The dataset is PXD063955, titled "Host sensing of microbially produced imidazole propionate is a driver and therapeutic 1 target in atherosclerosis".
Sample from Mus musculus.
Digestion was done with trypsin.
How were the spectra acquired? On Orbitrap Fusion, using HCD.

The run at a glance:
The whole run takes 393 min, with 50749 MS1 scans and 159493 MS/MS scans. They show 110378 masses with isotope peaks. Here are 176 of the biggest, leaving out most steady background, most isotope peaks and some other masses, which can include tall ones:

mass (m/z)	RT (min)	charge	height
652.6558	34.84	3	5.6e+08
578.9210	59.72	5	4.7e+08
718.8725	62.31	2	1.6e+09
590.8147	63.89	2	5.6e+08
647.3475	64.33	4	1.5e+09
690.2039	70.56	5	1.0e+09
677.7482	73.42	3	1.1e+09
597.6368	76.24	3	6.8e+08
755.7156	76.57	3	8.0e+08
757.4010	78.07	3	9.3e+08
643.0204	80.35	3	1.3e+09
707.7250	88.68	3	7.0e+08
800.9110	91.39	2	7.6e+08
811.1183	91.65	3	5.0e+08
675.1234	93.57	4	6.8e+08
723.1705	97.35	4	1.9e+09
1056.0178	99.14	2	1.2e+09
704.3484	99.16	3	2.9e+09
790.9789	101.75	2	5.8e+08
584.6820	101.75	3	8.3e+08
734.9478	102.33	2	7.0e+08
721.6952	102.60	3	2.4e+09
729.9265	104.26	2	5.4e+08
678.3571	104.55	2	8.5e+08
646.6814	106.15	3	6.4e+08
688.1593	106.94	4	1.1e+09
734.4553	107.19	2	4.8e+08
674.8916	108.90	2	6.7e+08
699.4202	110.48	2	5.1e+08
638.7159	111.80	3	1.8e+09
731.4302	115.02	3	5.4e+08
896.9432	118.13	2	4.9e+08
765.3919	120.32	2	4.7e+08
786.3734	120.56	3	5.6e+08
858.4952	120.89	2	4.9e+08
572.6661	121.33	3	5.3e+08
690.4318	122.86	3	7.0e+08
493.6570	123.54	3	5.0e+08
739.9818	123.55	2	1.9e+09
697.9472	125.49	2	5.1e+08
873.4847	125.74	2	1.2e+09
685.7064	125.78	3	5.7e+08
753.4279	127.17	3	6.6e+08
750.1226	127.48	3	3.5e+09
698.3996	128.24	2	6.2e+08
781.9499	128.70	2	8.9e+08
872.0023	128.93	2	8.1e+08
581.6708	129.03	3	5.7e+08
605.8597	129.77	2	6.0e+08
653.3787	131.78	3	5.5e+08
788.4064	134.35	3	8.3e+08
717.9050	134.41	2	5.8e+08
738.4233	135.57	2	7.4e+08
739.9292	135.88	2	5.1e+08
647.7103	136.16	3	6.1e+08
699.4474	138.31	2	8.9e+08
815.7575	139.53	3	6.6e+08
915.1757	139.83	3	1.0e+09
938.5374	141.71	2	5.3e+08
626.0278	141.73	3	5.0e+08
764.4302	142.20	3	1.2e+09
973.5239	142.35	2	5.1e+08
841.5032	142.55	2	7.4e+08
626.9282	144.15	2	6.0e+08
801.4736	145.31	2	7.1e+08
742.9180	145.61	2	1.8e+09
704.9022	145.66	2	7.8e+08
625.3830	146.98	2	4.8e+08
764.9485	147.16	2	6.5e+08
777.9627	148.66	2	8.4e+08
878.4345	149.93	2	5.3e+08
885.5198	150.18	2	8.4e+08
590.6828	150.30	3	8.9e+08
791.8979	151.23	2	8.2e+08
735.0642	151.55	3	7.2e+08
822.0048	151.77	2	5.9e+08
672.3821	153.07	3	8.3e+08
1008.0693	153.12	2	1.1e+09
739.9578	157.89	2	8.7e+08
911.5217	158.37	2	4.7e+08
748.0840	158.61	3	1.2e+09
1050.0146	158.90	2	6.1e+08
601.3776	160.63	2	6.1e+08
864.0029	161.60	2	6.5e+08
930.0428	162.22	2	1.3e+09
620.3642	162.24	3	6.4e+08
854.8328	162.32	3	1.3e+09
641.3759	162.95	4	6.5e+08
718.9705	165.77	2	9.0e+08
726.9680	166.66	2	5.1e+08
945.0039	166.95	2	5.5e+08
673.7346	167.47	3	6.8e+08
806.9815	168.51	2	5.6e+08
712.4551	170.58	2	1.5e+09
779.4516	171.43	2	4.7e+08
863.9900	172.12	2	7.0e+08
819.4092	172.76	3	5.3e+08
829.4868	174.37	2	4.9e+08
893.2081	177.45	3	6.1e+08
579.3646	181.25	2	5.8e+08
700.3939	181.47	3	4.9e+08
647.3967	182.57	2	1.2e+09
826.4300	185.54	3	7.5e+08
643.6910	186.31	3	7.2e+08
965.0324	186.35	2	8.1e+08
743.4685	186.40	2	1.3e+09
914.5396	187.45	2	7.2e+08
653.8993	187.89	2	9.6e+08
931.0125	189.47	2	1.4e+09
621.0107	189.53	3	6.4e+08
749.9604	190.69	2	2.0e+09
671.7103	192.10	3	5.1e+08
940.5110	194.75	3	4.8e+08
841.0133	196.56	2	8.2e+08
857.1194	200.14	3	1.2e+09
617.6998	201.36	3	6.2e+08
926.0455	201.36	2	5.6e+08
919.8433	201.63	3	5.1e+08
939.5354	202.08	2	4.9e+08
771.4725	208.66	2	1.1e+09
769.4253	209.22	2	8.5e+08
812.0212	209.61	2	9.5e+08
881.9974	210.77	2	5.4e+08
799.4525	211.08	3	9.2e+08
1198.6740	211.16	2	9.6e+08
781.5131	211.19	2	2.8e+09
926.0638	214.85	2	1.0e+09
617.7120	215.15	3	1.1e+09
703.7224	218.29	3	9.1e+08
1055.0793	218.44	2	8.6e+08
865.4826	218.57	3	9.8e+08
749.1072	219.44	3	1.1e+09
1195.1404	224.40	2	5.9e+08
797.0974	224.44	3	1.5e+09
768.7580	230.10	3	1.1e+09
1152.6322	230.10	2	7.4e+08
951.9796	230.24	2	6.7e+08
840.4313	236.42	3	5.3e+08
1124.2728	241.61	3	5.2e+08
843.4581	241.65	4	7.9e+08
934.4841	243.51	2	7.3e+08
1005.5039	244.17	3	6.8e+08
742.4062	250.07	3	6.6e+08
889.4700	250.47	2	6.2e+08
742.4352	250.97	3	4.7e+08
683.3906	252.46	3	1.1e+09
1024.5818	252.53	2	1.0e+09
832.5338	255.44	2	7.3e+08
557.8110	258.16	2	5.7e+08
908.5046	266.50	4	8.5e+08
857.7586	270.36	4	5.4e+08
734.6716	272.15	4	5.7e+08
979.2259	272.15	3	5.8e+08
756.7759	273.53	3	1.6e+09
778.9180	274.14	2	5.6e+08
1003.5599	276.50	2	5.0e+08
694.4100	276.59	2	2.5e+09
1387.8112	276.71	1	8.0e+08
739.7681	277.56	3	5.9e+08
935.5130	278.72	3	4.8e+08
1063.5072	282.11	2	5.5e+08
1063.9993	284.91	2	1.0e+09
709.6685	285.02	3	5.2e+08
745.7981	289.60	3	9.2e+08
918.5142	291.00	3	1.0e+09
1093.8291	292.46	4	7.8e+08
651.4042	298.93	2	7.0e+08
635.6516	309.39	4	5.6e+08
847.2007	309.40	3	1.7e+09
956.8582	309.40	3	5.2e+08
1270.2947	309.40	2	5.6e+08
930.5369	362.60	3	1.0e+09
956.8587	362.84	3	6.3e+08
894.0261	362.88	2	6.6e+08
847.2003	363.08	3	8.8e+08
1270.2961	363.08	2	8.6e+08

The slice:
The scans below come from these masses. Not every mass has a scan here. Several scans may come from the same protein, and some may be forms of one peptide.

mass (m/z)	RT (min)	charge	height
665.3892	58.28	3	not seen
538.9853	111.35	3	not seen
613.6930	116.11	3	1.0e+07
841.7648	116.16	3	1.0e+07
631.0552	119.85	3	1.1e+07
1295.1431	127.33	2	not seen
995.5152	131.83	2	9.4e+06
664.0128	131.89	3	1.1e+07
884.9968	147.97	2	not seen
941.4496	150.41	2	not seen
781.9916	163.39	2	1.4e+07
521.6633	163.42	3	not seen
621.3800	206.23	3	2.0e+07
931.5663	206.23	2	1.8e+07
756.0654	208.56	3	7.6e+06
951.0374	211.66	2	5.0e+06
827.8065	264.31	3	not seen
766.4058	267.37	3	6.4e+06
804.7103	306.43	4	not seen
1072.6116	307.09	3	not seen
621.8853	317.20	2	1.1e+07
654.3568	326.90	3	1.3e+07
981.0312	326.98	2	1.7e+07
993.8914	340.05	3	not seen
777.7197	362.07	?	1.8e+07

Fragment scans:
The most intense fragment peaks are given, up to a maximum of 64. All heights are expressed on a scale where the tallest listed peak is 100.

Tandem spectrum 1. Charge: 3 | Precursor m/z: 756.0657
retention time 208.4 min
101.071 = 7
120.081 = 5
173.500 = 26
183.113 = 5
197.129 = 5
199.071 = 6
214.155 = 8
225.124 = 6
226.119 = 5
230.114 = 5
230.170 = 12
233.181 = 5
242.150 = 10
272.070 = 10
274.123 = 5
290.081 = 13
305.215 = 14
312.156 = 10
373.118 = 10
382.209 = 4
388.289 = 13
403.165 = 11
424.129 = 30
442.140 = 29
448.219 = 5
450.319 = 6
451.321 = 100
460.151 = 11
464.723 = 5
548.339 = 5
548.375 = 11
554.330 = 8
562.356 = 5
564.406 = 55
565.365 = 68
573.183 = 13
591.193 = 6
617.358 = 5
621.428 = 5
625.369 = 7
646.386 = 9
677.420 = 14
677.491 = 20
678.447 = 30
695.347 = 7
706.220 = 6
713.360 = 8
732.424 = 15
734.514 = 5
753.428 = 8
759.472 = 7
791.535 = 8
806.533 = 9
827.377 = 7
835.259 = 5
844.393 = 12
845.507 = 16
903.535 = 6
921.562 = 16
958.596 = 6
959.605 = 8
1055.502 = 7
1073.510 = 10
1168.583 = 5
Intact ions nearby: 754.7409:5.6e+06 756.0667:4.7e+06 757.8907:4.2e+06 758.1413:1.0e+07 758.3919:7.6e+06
Assignments:
451.321: y1
565.365: y2
678.447: y3
305.215: tag ion
844.393: b8
403.165: LC(cam)E internal
312.156: b3-NH3
1073.510: b10
242.150: b2
791.535: y4
713.360: b7
214.155: a2
827.377: b8-NH3
695.347: b7-H2O
1055.502: b10-H2O
101.071: a1
225.124: b2-NH3
548.339: y2-NH3
1168.583: b11-H2O
382.209: b4-H2O
Candidate sequences: {"QLSAQGQMTQLC(cam)ELINK(tmtpro)": "99%"}

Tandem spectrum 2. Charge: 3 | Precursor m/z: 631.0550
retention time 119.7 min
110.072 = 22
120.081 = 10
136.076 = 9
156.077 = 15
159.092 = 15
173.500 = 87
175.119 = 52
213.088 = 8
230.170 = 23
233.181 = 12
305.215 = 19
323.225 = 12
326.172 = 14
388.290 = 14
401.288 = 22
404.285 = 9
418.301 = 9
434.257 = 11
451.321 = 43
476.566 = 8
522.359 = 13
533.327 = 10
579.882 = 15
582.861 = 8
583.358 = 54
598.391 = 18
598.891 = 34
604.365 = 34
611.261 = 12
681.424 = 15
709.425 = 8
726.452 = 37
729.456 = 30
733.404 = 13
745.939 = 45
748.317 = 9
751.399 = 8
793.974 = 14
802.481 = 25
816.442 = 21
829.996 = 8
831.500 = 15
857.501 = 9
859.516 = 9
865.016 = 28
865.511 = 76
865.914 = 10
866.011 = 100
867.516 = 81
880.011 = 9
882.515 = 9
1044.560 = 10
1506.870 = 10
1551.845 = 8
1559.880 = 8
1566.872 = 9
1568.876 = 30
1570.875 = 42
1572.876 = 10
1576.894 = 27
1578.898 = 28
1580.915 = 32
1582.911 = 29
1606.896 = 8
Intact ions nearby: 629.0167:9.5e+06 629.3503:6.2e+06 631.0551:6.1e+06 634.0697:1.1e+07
Assignments:
583.358: b5²⁺
175.119: y1
745.939: b8²⁺
726.452: y6
604.365: b3
729.456: y10²⁺
802.481: b9²⁺
401.288: y3
305.215: tag ion
681.424: b7²⁺
579.882: y7²⁺
326.172: PVE internal
793.974: b9-NH3²⁺
733.404: b4
434.257: b1
709.425: y6-NH3
Candidate sequences: {"(tmtpro)-EGLEK(tmtpro)PVEIIR": "99%"}

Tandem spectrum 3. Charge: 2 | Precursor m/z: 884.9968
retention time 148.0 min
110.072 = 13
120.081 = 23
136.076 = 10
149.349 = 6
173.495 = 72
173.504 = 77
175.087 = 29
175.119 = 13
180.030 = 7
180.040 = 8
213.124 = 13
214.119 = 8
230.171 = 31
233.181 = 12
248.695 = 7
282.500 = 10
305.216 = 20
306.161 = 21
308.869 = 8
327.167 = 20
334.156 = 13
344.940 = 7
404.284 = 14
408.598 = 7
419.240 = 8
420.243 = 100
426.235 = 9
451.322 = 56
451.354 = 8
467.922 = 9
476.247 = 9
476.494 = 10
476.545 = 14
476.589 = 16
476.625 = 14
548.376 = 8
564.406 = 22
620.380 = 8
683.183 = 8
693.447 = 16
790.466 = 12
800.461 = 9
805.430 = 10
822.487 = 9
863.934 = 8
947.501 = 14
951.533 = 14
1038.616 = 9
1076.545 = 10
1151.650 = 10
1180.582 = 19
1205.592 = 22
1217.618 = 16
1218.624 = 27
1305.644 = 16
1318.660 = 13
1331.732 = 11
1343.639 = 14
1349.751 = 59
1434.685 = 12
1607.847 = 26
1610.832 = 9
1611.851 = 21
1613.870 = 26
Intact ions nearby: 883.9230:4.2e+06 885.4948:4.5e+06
Assignments:
420.243: b1
1349.751: y9
451.322: y1
1205.592: b8
564.406: y2
305.216: tag ion
693.447: y3
947.501: b6
951.533: y5
1318.660: b9
1331.732: y9-H2O
1076.545: b7
1151.650: y7
822.487: y4
Candidate sequences: {"(tmtpro)-DPTSLEEEIK(tmtpro)": "99%"}

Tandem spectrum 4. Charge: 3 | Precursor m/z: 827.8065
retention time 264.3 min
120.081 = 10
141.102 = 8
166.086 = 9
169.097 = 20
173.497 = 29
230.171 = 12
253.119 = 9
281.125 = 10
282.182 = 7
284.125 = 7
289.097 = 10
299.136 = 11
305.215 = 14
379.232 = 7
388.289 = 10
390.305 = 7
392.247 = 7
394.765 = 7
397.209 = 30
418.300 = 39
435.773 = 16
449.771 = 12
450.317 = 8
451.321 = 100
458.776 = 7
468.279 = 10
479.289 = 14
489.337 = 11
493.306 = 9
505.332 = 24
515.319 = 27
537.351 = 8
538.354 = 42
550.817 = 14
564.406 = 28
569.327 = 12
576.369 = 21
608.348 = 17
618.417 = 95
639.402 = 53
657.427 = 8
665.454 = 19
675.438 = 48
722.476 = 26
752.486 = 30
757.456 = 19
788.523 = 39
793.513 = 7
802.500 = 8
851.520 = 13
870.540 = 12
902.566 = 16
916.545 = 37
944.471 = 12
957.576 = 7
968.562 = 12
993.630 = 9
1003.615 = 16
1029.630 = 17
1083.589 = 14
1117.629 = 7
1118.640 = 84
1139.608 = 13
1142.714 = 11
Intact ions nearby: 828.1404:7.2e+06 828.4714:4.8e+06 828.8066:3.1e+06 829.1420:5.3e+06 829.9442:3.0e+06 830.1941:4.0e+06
Assignments:
451.321: y1
618.417: b3
916.545: b6
564.406: y2
722.476: y4
505.332: b2
665.454: y3
1029.630: b7
305.215: tag ion
851.520: y5
1139.608: y7
1142.714: b8
299.136: PSN internal
281.125: PSN-H2O internal
802.500: b5
392.247: b1
Candidate sequences: {"(tmtpro)-SILPSNLLTVC(cam)QEGTLK(tmtpro)": "90%"}
Further peaks fit a co-eluting peptide: (tmtpro)-LASVLNTDPALDSELTSK(tmtpro) [z=3] - b2 489.337, y2 538.354, b3 576.369, y3 639.402, b4 675.438, y4 752.486, b5 788.523, b6 902.566, y6 968.562, b7 1003.615, y7 1083.589, b8 1118.640

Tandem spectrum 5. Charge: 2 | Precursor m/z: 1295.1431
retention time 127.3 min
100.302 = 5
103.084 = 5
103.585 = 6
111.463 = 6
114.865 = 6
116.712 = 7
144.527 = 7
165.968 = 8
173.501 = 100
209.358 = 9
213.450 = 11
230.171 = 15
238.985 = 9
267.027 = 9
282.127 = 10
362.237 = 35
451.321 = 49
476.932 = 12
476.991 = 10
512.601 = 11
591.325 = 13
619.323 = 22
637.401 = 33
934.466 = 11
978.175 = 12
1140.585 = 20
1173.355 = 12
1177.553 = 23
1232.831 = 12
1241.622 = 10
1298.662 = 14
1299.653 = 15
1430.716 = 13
Assignments: none
Candidate sequences: no peptide assigned
Seems to contain ions of: (tmtpro)-GPC(cam)VSENEIGTGGTC(cam)QWK(tmtpro) [z=2] - y1 451.321, b3 619.323, y2 637.401, b6 934.466, y7 1140.585, b8 1177.553, y8 1241.622

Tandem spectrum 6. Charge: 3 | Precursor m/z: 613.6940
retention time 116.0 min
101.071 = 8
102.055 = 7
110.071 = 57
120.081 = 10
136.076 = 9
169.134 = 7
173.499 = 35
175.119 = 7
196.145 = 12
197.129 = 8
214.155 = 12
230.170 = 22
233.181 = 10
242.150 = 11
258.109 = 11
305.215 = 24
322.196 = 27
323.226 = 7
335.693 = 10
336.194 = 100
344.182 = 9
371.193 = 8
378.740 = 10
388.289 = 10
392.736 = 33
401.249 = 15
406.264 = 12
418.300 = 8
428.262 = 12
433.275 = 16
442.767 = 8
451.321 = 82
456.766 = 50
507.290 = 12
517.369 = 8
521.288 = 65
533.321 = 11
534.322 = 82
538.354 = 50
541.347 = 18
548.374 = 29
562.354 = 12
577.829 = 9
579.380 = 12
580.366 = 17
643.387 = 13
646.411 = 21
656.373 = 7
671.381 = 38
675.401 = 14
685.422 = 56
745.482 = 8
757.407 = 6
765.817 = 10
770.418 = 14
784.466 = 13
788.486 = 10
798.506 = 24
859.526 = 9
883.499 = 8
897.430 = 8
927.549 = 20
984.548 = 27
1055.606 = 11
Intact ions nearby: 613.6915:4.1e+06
Assignments:
336.194: b3²⁺
534.322: b2
451.321: y1
521.288: b6²⁺
110.071: imm H
685.422: y3
456.766: b5²⁺
538.354: y2
671.381: b3
392.736: b4²⁺
305.215: tag ion
798.506: y4
927.549: y5
643.387: a3
784.466: b4
406.264: b1
214.155: LQ-CO internal
1055.606: y6
242.150: LQ internal
258.109: QE internal
120.081: imm F
577.829: b7²⁺
101.071: imm Q
371.193: LQE internal
102.055: imm E
Candidate sequences: {"(tmtpro)-TQHLQELFSK(tmtpro)": "99%"}

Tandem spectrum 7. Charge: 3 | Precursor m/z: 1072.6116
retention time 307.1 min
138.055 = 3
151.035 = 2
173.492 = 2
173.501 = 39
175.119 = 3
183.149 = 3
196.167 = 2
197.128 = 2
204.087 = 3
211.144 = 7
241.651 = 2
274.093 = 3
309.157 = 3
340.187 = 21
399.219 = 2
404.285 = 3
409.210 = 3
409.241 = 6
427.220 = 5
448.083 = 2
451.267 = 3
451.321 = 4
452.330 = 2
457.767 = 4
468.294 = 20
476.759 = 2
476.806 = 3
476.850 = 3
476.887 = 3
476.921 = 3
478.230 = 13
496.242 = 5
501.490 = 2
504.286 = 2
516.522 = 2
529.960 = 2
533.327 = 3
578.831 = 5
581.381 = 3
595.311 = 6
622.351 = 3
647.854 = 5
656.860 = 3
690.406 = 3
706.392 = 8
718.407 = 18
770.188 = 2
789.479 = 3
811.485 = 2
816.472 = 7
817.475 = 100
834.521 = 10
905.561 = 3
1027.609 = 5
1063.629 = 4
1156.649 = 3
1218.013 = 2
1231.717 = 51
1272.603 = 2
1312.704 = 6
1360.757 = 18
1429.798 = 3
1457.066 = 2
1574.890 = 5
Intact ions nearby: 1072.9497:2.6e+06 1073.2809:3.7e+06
Assignments:
817.475: b6
1231.717: y13
340.187: PLE internal
468.294: y4
1360.757: y14
718.407: b5
834.521: y8
211.144: PL internal
1312.704: b11-H2O
427.220: PLES internal
1027.609: b8
1574.890: y16
1063.629: y11
1429.798: b12
789.479: a6
404.285: b1
175.119: y1
183.149: PL-CO internal
451.267: y4-NH3
581.381: y5
533.327: b2
905.561: y9
1156.649: b9
197.128: VP internal
Candidate sequences: {"(tmtpro)-VEGGAVPLESSVLVTIEPAGTAPGVIPPVR": "99%"}

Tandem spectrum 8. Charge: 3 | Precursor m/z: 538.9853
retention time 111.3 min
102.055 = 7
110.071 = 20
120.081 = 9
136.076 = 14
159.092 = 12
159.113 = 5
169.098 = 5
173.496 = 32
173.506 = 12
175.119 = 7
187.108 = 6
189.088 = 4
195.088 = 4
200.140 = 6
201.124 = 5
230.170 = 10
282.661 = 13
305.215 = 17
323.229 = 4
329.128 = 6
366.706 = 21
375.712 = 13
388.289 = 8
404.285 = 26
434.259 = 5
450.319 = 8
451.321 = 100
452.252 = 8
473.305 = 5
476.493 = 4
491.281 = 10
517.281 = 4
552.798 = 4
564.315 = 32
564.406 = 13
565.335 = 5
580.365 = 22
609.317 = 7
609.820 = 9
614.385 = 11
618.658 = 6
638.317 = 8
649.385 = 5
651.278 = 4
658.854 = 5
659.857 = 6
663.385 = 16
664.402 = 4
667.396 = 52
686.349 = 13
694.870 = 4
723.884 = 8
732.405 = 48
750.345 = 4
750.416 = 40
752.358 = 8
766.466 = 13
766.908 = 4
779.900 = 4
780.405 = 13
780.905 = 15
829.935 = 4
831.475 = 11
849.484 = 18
Assignments:
451.321: y1
667.396: y3
732.405: b4-H2O
750.416: b4
564.315: b2
404.285: b1
580.365: y2
849.484: b5
305.215: tag ion
663.385: b3
766.466: y4
831.475: b5-H2O
102.055: imm E
187.108: VS internal
169.098: VS-H2O internal
649.385: y3-H2O
159.113: VS-CO internal
Candidate sequences: {"(tmtpro)-VC(cam)VSVVSEK(tmtpro)": "99%"}

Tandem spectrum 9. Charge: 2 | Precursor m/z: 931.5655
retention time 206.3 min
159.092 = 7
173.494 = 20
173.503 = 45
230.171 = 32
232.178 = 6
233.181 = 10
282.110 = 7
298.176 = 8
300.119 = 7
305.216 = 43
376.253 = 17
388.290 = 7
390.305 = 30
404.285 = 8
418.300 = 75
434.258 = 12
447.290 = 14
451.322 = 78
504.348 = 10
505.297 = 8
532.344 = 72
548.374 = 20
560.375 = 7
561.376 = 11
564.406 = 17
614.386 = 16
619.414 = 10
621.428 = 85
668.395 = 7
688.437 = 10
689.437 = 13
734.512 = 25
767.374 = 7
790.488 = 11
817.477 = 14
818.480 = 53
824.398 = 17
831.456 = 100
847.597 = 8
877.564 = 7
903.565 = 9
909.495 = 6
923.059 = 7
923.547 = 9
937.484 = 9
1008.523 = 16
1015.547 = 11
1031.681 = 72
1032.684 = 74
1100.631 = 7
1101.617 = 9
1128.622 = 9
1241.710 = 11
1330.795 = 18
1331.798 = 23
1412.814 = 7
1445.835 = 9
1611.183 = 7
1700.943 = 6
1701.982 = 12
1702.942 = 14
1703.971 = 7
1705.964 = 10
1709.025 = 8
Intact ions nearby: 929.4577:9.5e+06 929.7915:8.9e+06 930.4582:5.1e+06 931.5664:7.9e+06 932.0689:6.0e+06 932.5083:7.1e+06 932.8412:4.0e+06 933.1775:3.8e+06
Assignments:
831.456: b5
621.428: y3
451.322: y1
418.300: b1
1032.684: y7 13C
532.344: b2
1031.681: y7
305.216: tag ion
390.305: a1
734.512: y4
1331.798: y10 13C
1330.795: y10
564.406: y2
1015.547: b7
1241.710: b9
504.348: a2
1128.622: b8
298.176: PSL internal
847.597: y5
300.119: PSD internal
282.110: PSD-H2O internal
1100.631: a8
923.059: prec-NH3²⁺
Candidate sequences: {"(tmtpro)-LNPSDPSLIGLK(tmtpro)": "99%"}

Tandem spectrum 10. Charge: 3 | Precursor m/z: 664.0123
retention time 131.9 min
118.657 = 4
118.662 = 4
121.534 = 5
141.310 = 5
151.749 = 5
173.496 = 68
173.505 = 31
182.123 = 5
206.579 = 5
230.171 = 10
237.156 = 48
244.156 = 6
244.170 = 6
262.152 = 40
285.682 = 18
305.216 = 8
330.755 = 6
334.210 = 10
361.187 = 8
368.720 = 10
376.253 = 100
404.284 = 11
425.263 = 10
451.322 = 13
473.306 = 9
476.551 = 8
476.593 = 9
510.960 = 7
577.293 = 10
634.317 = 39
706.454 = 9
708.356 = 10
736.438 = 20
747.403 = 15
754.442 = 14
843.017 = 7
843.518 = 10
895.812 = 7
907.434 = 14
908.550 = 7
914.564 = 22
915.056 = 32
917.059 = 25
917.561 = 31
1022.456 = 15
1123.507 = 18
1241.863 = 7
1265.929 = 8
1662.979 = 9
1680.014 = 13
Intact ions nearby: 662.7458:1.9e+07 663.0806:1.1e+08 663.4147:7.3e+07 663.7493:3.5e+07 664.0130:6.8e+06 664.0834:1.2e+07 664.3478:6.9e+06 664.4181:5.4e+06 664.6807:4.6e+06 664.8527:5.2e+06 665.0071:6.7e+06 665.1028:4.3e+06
Assignments:
376.253: b1
262.152: y2
634.317: y6
736.438: b5-H2O
1123.507: y10
1022.456: y9
747.403: y7
907.434: y8
754.442: b5
577.293: y5
473.306: b2
305.216: tag ion
Candidate sequences: {"(tmtpro)-APPPSLTDC(cam)IGTVDSR": "99%"}

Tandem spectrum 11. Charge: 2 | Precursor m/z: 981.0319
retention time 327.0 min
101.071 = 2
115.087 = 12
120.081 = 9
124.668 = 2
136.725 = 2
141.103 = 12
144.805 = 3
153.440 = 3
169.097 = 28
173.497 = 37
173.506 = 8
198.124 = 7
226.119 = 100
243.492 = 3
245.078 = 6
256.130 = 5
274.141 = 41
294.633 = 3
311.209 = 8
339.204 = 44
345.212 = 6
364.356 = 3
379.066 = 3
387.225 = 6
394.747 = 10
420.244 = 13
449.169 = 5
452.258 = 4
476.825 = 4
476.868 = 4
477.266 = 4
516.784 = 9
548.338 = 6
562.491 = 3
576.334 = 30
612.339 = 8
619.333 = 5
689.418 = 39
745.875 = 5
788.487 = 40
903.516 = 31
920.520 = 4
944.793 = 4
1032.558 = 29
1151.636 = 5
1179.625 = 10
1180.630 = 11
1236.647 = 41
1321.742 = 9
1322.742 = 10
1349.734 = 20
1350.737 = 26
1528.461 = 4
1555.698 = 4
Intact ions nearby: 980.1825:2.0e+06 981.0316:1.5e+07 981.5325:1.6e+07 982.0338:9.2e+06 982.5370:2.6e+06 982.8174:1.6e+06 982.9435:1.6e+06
Assignments:
226.119: PQ internal
339.204: LPQ internal
1236.647: b9
274.141: y3
788.487: b5
689.418: b4
903.516: b6
576.334: b3
1032.558: b7
169.097: PA internal
1350.737: b10 13C
1349.734: b10
420.244: b1
141.103: PA-CO internal
1180.630: b8 13C
1179.625: b8
1322.742: a10 13C
120.081: imm F
1321.742: a10
612.339: y6
198.124: PQ-CO internal
245.078: DE internal
548.338: a3
387.225: y4
449.169: DEFG internal
1151.636: a8
256.130: y3-H2O
477.266: b2
101.071: imm Q
Candidate sequences: {"(tmtpro)-DGVLVDEFGLPQIPAS": "99%"}

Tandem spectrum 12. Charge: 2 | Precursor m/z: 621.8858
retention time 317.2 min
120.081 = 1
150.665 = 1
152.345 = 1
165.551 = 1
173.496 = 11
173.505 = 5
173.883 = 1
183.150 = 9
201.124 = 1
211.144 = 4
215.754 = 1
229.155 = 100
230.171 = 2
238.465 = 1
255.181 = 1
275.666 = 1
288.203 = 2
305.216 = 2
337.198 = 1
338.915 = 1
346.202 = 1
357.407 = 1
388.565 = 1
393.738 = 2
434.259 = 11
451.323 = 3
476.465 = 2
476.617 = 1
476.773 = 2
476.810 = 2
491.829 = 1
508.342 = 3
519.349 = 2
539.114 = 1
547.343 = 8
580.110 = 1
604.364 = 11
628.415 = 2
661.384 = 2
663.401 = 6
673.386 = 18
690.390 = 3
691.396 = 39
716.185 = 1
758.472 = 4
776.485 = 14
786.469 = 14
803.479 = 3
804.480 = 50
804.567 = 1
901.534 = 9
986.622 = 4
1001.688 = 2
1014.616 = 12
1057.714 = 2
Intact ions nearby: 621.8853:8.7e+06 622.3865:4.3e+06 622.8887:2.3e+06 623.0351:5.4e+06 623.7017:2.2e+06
Assignments:
229.155: y2
804.480: b5
691.396: b4
673.386: b4-H2O
786.469: b5-H2O
776.485: a5
1014.616: b7
604.364: b3
434.259: b1
901.534: b6
547.343: b2
663.401: a4
986.622: a7
211.144: y2-H2O
305.216: tag ion
519.349: a2
201.124: SL internal
Candidate sequences: {"(tmtpro)-ELGSLPLPL": "99%"}

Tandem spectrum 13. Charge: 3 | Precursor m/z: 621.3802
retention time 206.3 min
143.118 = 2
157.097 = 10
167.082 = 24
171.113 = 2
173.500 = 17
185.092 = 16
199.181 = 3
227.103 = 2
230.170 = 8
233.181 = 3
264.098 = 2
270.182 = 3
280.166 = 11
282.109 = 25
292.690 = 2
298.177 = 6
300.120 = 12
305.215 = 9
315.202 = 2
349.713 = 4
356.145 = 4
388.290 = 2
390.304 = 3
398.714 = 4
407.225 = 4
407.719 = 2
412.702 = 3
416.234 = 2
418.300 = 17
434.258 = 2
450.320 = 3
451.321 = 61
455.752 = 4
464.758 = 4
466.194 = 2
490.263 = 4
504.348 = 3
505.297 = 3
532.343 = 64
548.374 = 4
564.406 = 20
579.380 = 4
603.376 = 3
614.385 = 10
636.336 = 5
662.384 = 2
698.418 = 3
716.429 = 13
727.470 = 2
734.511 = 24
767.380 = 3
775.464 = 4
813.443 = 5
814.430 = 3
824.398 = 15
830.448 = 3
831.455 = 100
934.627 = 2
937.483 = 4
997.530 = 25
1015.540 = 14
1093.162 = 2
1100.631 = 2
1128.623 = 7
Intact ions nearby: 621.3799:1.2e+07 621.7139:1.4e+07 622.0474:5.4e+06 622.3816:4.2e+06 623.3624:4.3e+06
Same neutral mass as scan 9, in a different charge state and at about the same time. Recurring here: scan 9's b1, b2, b5, b7, b8, y1, y2 and y4.
Assignments:
831.455: b5
532.343: b2
451.321: y1
997.530: b7-H2O
282.109: PSD-H2O internal
167.082: PS-H2O internal
734.511: y4
564.406: y2
418.300: b1
185.092: PS internal
1015.540: b7
716.429: b4
300.120: PSD internal
280.166: PSL-H2O internal
157.097: PS-CO internal
305.215: tag ion
1128.623: b8
298.177: PSL internal
813.443: b5-H2O
390.304: a1
698.418: b4-H2O
814.430: b5-NH3
504.348: a2
934.627: y6
1100.631: a8
171.113: IG internal
143.118: IG-CO internal
Candidate sequences: {"(tmtpro)-LNPSDPSLIGLK(tmtpro)": "99%"}

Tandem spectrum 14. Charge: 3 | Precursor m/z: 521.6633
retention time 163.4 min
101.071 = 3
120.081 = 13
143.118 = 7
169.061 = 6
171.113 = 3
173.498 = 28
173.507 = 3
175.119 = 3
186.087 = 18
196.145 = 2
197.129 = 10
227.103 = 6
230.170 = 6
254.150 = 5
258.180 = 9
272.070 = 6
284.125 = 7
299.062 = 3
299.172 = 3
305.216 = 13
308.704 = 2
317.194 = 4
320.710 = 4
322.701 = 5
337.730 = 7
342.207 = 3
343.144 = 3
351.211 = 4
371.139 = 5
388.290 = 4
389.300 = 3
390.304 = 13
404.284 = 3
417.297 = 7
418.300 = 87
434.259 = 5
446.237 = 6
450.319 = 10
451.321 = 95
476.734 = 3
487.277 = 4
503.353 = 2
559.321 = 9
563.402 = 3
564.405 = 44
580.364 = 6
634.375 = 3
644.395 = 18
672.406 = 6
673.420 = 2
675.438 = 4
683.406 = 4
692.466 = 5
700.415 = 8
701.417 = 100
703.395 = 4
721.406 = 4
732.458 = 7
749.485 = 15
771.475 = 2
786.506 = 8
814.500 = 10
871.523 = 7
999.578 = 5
Assignments:
701.417: b4
451.321: y1
418.300: b1
564.405: y2
186.087: GQ internal
644.395: b3
749.485: y4
305.216: tag ion
390.304: a1
814.500: b5
786.506: a5
732.458: y4-NH3
284.125: PEG internal
143.118: GI-CO internal
871.523: b6
227.103: PE internal
999.578: b7
692.466: y3
675.438: y3-NH3
683.406: b4-H2O
101.071: imm Q
171.113: GI internal
299.172: IGQ internal
673.420: a4
Candidate sequences: {"(tmtpro)-LPEGIGQLK(tmtpro)": "99%"}

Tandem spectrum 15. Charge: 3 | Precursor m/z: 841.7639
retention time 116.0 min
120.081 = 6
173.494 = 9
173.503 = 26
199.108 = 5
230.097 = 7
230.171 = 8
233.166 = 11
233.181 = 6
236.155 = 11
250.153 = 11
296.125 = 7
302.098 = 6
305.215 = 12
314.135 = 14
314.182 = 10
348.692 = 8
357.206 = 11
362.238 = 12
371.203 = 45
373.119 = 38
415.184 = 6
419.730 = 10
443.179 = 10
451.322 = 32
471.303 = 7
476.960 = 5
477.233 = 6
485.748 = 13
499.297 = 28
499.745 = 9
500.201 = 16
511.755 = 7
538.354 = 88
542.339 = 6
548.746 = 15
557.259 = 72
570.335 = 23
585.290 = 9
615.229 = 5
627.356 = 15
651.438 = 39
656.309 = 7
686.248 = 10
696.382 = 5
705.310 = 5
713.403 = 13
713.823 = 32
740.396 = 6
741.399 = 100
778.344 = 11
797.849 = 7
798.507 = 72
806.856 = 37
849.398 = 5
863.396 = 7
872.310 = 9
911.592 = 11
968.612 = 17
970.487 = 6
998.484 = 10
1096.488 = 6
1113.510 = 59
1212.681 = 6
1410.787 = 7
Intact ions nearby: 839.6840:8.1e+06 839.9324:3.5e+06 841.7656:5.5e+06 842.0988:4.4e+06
Assignments:
741.399: b5
538.354: y2
798.507: y4
557.259: b8²⁺
1113.510: b8
371.203: b5²⁺
651.438: y3
373.119: PC(cam)D internal
806.856: b13²⁺
713.823: b11²⁺
451.322: y1
499.297: b2
570.335: b3
968.612: y6
500.201: PTDEG internal
627.356: b4
548.746: b8-NH3²⁺
314.135: DPT internal
713.403: a5
305.215: tag ion
362.238: b1
250.153: b2²⁺
911.592: y5
778.344: b12²⁺
419.730: b6²⁺
314.182: b4²⁺
998.484: b7
443.179: PTDE internal
686.248: PC(cam)DPTD internal
499.745: b7²⁺
656.309: b10²⁺
471.303: a2
863.396: b14²⁺
797.849: b13-H2O²⁺
296.125: DPT-H2O internal
1410.787: y10
970.487: a7
120.081: imm F
1096.488: b8-NH3
302.098: DEG internal
1212.681: y8
415.184: DEGI internal
542.339: a3
705.310: b11-NH3²⁺
199.108: PT internal
Candidate sequences: {"(tmtpro)-GHAGNPC(cam)DPTDEGIFISK(tmtpro)": "99%"}

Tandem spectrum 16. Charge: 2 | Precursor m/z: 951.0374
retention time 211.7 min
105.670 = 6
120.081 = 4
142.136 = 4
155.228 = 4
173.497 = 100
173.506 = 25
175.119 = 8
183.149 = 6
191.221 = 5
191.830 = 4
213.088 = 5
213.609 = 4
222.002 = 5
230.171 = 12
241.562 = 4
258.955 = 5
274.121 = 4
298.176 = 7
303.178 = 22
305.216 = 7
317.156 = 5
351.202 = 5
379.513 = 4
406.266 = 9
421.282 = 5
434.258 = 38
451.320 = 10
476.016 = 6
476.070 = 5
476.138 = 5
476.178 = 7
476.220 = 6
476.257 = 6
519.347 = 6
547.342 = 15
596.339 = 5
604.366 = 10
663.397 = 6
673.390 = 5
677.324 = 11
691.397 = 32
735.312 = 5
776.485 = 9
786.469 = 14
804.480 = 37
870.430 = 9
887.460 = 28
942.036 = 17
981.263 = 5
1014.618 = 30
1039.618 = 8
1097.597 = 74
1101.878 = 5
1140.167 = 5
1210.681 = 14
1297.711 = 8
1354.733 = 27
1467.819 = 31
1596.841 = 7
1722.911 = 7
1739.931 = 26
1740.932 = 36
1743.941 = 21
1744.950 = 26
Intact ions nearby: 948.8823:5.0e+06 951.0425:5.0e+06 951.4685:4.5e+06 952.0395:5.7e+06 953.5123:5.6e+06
Against scan 12, the neutral mass is about 658.30 Da heavier. Shared peaks include that scan's b1, b2, b3, b4, b5 and b7. Shifted by that mass: scan 12's y2 to 887.460 (y8 here).
Assignments:
1097.597: y10
434.258: b1
804.480: b5
691.397: b4
1467.819: y14
1014.618: b7
887.460: y8
1354.733: y13
303.178: y2
942.036: prec-H2O²⁺
547.342: b2
1210.681: y11
786.469: b5-H2O
677.324: y6
604.366: b3
870.430: y8-NH3
406.266: a1
776.485: a5
1297.711: y12
175.119: y1
298.176: SLP internal
305.216: tag ion
519.347: a2
663.397: a4
673.390: b4-H2O
421.282: LPLP internal
Candidate sequences: {"(tmtpro)-ELGSLPLPLSASEQR": "99%"}

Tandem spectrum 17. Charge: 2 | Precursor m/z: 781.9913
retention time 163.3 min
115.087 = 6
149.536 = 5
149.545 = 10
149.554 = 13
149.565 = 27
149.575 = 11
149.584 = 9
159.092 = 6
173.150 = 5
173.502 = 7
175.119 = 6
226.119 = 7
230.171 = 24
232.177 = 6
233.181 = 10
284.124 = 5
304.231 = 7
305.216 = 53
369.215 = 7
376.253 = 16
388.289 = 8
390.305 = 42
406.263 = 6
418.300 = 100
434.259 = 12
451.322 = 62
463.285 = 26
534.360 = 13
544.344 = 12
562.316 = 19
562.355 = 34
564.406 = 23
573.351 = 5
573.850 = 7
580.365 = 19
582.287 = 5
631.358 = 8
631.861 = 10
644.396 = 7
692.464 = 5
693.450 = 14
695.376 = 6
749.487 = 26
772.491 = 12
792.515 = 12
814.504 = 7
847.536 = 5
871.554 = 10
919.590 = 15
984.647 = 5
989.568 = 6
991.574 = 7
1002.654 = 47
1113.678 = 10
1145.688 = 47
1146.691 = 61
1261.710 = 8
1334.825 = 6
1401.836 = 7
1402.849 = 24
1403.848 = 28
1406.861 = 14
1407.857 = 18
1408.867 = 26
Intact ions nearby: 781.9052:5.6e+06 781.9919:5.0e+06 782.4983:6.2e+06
Same neutral mass as scan 14, in a different charge state and at about the same time. The peaks in common include scan 14's b1, b3, b5, y1, y2, y3 and y4.
Assignments:
418.300: b1
451.322: y1
1146.691: y8 13C
305.216: tag ion
1145.688: y8
390.305: a1
749.487: y4
564.406: y2
919.590: y6
573.850: y8²⁺ 13C
814.504: b5
644.396: b3
582.287: PEGIGQ internal
692.464: y3
573.351: y8²⁺
284.124: PEG internal
Candidate sequences: {"(tmtpro)-LPEGIGQLK(tmtpro)": "99%"}

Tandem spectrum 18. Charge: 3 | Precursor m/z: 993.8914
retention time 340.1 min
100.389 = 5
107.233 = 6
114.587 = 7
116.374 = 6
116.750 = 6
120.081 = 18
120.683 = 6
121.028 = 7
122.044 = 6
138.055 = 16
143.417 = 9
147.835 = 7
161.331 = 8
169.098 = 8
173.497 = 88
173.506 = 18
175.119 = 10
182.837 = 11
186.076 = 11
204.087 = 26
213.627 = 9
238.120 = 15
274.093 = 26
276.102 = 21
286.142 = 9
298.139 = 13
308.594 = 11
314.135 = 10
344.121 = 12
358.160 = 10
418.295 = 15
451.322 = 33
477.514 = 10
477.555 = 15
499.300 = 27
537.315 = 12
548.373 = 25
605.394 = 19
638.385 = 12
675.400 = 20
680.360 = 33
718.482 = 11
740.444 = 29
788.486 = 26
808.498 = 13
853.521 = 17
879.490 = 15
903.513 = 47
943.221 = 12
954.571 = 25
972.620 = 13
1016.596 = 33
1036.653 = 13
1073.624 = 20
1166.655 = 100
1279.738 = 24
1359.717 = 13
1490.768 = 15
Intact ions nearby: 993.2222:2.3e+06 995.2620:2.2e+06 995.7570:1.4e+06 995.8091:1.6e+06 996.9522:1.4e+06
Assignments:
1166.655: y11
903.513: b5
1016.596: b6
740.444: y7
499.300: y4
788.486: b4
954.571: y9
1279.738: y12
1073.624: b7
675.400: b3
853.521: y8
418.295: b1
1359.717: b10
344.121: GGND internal
175.119: y1
358.160: DLE internal
314.135: PDT internal
286.142: DLG internal
Candidate sequences: {"(tmtpro)-LEQLDLGGNDLEVLPDTLGALPNLR": "90%"}

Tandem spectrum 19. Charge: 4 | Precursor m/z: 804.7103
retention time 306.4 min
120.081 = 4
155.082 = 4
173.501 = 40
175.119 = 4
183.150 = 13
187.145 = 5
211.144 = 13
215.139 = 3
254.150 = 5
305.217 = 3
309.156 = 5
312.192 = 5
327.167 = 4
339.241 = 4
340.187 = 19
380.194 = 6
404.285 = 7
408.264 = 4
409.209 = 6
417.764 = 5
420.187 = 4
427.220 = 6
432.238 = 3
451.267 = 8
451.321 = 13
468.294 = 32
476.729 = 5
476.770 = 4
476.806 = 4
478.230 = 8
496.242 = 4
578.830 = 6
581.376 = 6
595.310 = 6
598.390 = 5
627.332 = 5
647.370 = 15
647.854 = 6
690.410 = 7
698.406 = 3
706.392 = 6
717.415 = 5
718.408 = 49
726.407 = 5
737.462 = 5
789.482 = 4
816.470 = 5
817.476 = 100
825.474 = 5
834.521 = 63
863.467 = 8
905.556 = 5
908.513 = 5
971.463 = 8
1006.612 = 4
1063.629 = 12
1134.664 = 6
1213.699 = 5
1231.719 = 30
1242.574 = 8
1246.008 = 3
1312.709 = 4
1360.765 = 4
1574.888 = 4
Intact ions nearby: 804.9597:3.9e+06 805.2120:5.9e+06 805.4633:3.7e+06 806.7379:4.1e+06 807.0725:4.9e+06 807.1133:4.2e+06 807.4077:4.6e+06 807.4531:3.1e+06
Same neutral mass as scan 7, in a different charge state. Shared peaks include scan 7's y4, y5, y8, y9, y11, y13, y14 and y16.
Assignments:
817.476: b6
834.521: y8
718.408: b5
468.294: y4
1231.719: y13
340.187: PLE internal
647.370: b4
211.144: PL internal
183.150: PL-CO internal
1063.629: y11
451.267: y4-NH3
404.285: b1
690.410: a5
427.220: PLES internal
1134.664: y12
581.376: y5
905.556: y9
1213.699: y13-H2O
737.462: y7
417.764: y8²⁺
254.150: PGV internal
187.145: TI-CO internal
1360.765: y14
327.167: PAGT internal
1006.612: y10
789.482: a6
1574.888: y16
155.082: PG internal
175.119: y1
1312.709: b11-H2O
215.139: TI internal
305.217: tag ion
Candidate sequences: {"(tmtpro)-VEGGAVPLESSVLVTIEPAGTAPGVIPPVR": "99%"}

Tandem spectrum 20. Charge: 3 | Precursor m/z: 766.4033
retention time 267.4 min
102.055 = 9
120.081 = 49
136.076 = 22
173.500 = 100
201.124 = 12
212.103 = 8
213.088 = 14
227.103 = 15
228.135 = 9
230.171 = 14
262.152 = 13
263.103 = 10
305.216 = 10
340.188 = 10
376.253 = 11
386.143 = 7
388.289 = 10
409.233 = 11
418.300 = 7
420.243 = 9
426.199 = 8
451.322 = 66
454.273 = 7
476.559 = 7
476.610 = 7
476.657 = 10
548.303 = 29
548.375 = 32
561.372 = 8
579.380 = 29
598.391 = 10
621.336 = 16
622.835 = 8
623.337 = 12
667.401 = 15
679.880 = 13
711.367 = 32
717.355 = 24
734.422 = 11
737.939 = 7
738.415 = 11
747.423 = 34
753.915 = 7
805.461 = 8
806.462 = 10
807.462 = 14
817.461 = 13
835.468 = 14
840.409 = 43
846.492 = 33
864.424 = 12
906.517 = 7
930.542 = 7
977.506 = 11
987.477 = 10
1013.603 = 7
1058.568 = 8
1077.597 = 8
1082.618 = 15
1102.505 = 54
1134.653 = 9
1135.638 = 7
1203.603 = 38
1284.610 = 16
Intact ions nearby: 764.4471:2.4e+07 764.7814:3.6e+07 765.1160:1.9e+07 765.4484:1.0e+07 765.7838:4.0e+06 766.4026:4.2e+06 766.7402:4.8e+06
Assignments:
120.081: imm F
717.355: y7
621.336: b3
835.468: b5
262.152: y2
817.461: b5-H2O
864.424: y8
977.506: y9
734.422: b4
376.253: b1
305.216: tag ion
102.055: imm E
1077.597: b7
930.542: b6-H2O
Candidate sequences: {"(tmtpro)-AMNLTLEP(ox)EIFPAATDSR at M+1": "45%"}

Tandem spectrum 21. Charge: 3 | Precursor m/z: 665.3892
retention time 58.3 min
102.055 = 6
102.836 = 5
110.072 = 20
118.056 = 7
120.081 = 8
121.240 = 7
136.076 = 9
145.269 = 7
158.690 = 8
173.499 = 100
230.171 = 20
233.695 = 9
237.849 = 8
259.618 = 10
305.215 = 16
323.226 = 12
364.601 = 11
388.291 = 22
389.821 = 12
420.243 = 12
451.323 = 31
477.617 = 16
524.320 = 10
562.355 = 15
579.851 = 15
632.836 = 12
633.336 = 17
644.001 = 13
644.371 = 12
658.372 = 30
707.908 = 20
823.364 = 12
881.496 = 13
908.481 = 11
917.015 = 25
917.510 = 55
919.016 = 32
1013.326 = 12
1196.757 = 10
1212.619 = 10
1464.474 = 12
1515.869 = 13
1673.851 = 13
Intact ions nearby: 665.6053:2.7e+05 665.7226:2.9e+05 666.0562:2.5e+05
Assignments: none
Candidate sequences: not identified

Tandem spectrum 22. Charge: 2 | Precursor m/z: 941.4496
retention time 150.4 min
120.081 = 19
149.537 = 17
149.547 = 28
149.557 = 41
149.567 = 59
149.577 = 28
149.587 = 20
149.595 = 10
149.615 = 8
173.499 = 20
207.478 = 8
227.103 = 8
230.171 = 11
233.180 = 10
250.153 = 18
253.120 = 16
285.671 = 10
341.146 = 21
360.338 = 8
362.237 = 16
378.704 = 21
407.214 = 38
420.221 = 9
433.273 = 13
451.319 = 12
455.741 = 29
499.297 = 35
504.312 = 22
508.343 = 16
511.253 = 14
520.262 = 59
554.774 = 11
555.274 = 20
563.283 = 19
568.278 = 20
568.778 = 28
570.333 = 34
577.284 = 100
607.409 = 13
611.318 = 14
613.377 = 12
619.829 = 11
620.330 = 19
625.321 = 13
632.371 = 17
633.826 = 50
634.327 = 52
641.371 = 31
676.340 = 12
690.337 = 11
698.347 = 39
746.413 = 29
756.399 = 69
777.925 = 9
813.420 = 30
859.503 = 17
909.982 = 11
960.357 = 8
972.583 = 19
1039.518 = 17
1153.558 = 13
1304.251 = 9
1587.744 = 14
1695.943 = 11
Assignments:
577.284: b9²⁺
756.399: b5
520.262: b8²⁺
634.327: b10²⁺ 13C
633.826: b10²⁺
698.347: b11²⁺
499.297: b2
570.333: b3
641.371: b4
813.420: b6
455.741: b7²⁺
568.778: b9-H2O²⁺ 13C
341.146: PEN internal
568.278: b9-H2O²⁺
120.081: imm F
1039.518: b8
253.120: y2
362.237: b1
511.253: b8-H2O²⁺
1153.558: b9
613.377: a4
227.103: PE internal
Candidate sequences: {"(tmtpro)-GHAADGPENLEFSSF": "99%"}

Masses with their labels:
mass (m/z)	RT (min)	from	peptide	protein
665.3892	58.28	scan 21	not assigned	-
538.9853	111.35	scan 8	(tmtpro)-VC(cam)VSVVSEK(tmtpro)	Med16
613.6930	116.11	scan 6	(tmtpro)-TQHLQELFSK(tmtpro)	Ddx20
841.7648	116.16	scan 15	(tmtpro)-GHAGNPC(cam)DPTDEGIFISK(tmtpro)	Scrib
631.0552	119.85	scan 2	(tmtpro)-EGLEK(tmtpro)PVEIIR	Ddx20
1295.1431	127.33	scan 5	not assigned	-
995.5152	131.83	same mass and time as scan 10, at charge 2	(tmtpro)-APPPSLTDC(cam)IGTVDSR	Chmp5
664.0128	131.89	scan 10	(tmtpro)-APPPSLTDC(cam)IGTVDSR	Chmp5
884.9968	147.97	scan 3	(tmtpro)-DPTSLEEEIK(tmtpro)	Gpat4
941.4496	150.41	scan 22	(tmtpro)-GHAADGPENLEFSSF	Nob1
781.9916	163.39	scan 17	(tmtpro)-LPEGIGQLK(tmtpro)	Scrib
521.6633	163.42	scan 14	(tmtpro)-LPEGIGQLK(tmtpro)	Scrib
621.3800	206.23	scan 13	(tmtpro)-LNPSDPSLIGLK(tmtpro)	Ddx20
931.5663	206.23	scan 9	(tmtpro)-LNPSDPSLIGLK(tmtpro)	Ddx20
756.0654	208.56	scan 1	QLSAQGQMTQLC(cam)ELINK(tmtpro)	Cops3
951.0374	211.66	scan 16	(tmtpro)-ELGSLPLPLSASEQR	Stx12
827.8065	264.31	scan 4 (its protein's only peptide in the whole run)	(tmtpro)-SILPSNLLTVC(cam)QEGTLK(tmtpro)	Pi4ka (rests on one peptide)
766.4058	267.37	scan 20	(tmtpro)-AMNLTLEP(ox)EIFPAATDSR at M+1 (only a guess)	Acy1, if the peptide is right
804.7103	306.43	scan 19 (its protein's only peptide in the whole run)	(tmtpro)-VEGGAVPLESSVLVTIEPAGTAPGVIPPVR	Hspg2 (rests on one peptide)
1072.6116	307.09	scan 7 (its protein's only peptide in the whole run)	(tmtpro)-VEGGAVPLESSVLVTIEPAGTAPGVIPPVR	Hspg2 (rests on one peptide)
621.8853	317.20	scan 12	(tmtpro)-ELGSLPLPL	Stx12
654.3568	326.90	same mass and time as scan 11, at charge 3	(tmtpro)-DGVLVDEFGLPQIPAS	Chmp5
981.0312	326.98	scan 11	(tmtpro)-DGVLVDEFGLPQIPAS	Chmp5
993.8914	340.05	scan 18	(tmtpro)-LEQLDLGGNDLEVLPDTLGALPNLR	Scrib
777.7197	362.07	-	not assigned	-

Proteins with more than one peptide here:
- Scans 2, 6, 9 and 13: 3 peptides of Probable ATP-dependent RNA helicase DDX20 (Ddx20, Q9JJY4). These scans cover residues 267-278, 298-307 and 605-615 of its 825 residues.
- Scans 10 and 11: 2 peptides of Charged multivesicular body protein 5 (Chmp5, Q9D7S9). These scans cover residues 12-27 and 204-219 of its 219 residues.
- Scans 12 and 16: 2 peptides of Syntaxin-12 (Stx12, Q9ER00). These scans cover residues 83-97 of its 274 residues.
- Scans 14, 15, 17 and 18: 3 peptides of Protein scribble homolog (Scrib, Q80U72). These scans cover residues 176-200, 258-266 and 1107-1124 of its 1665 residues.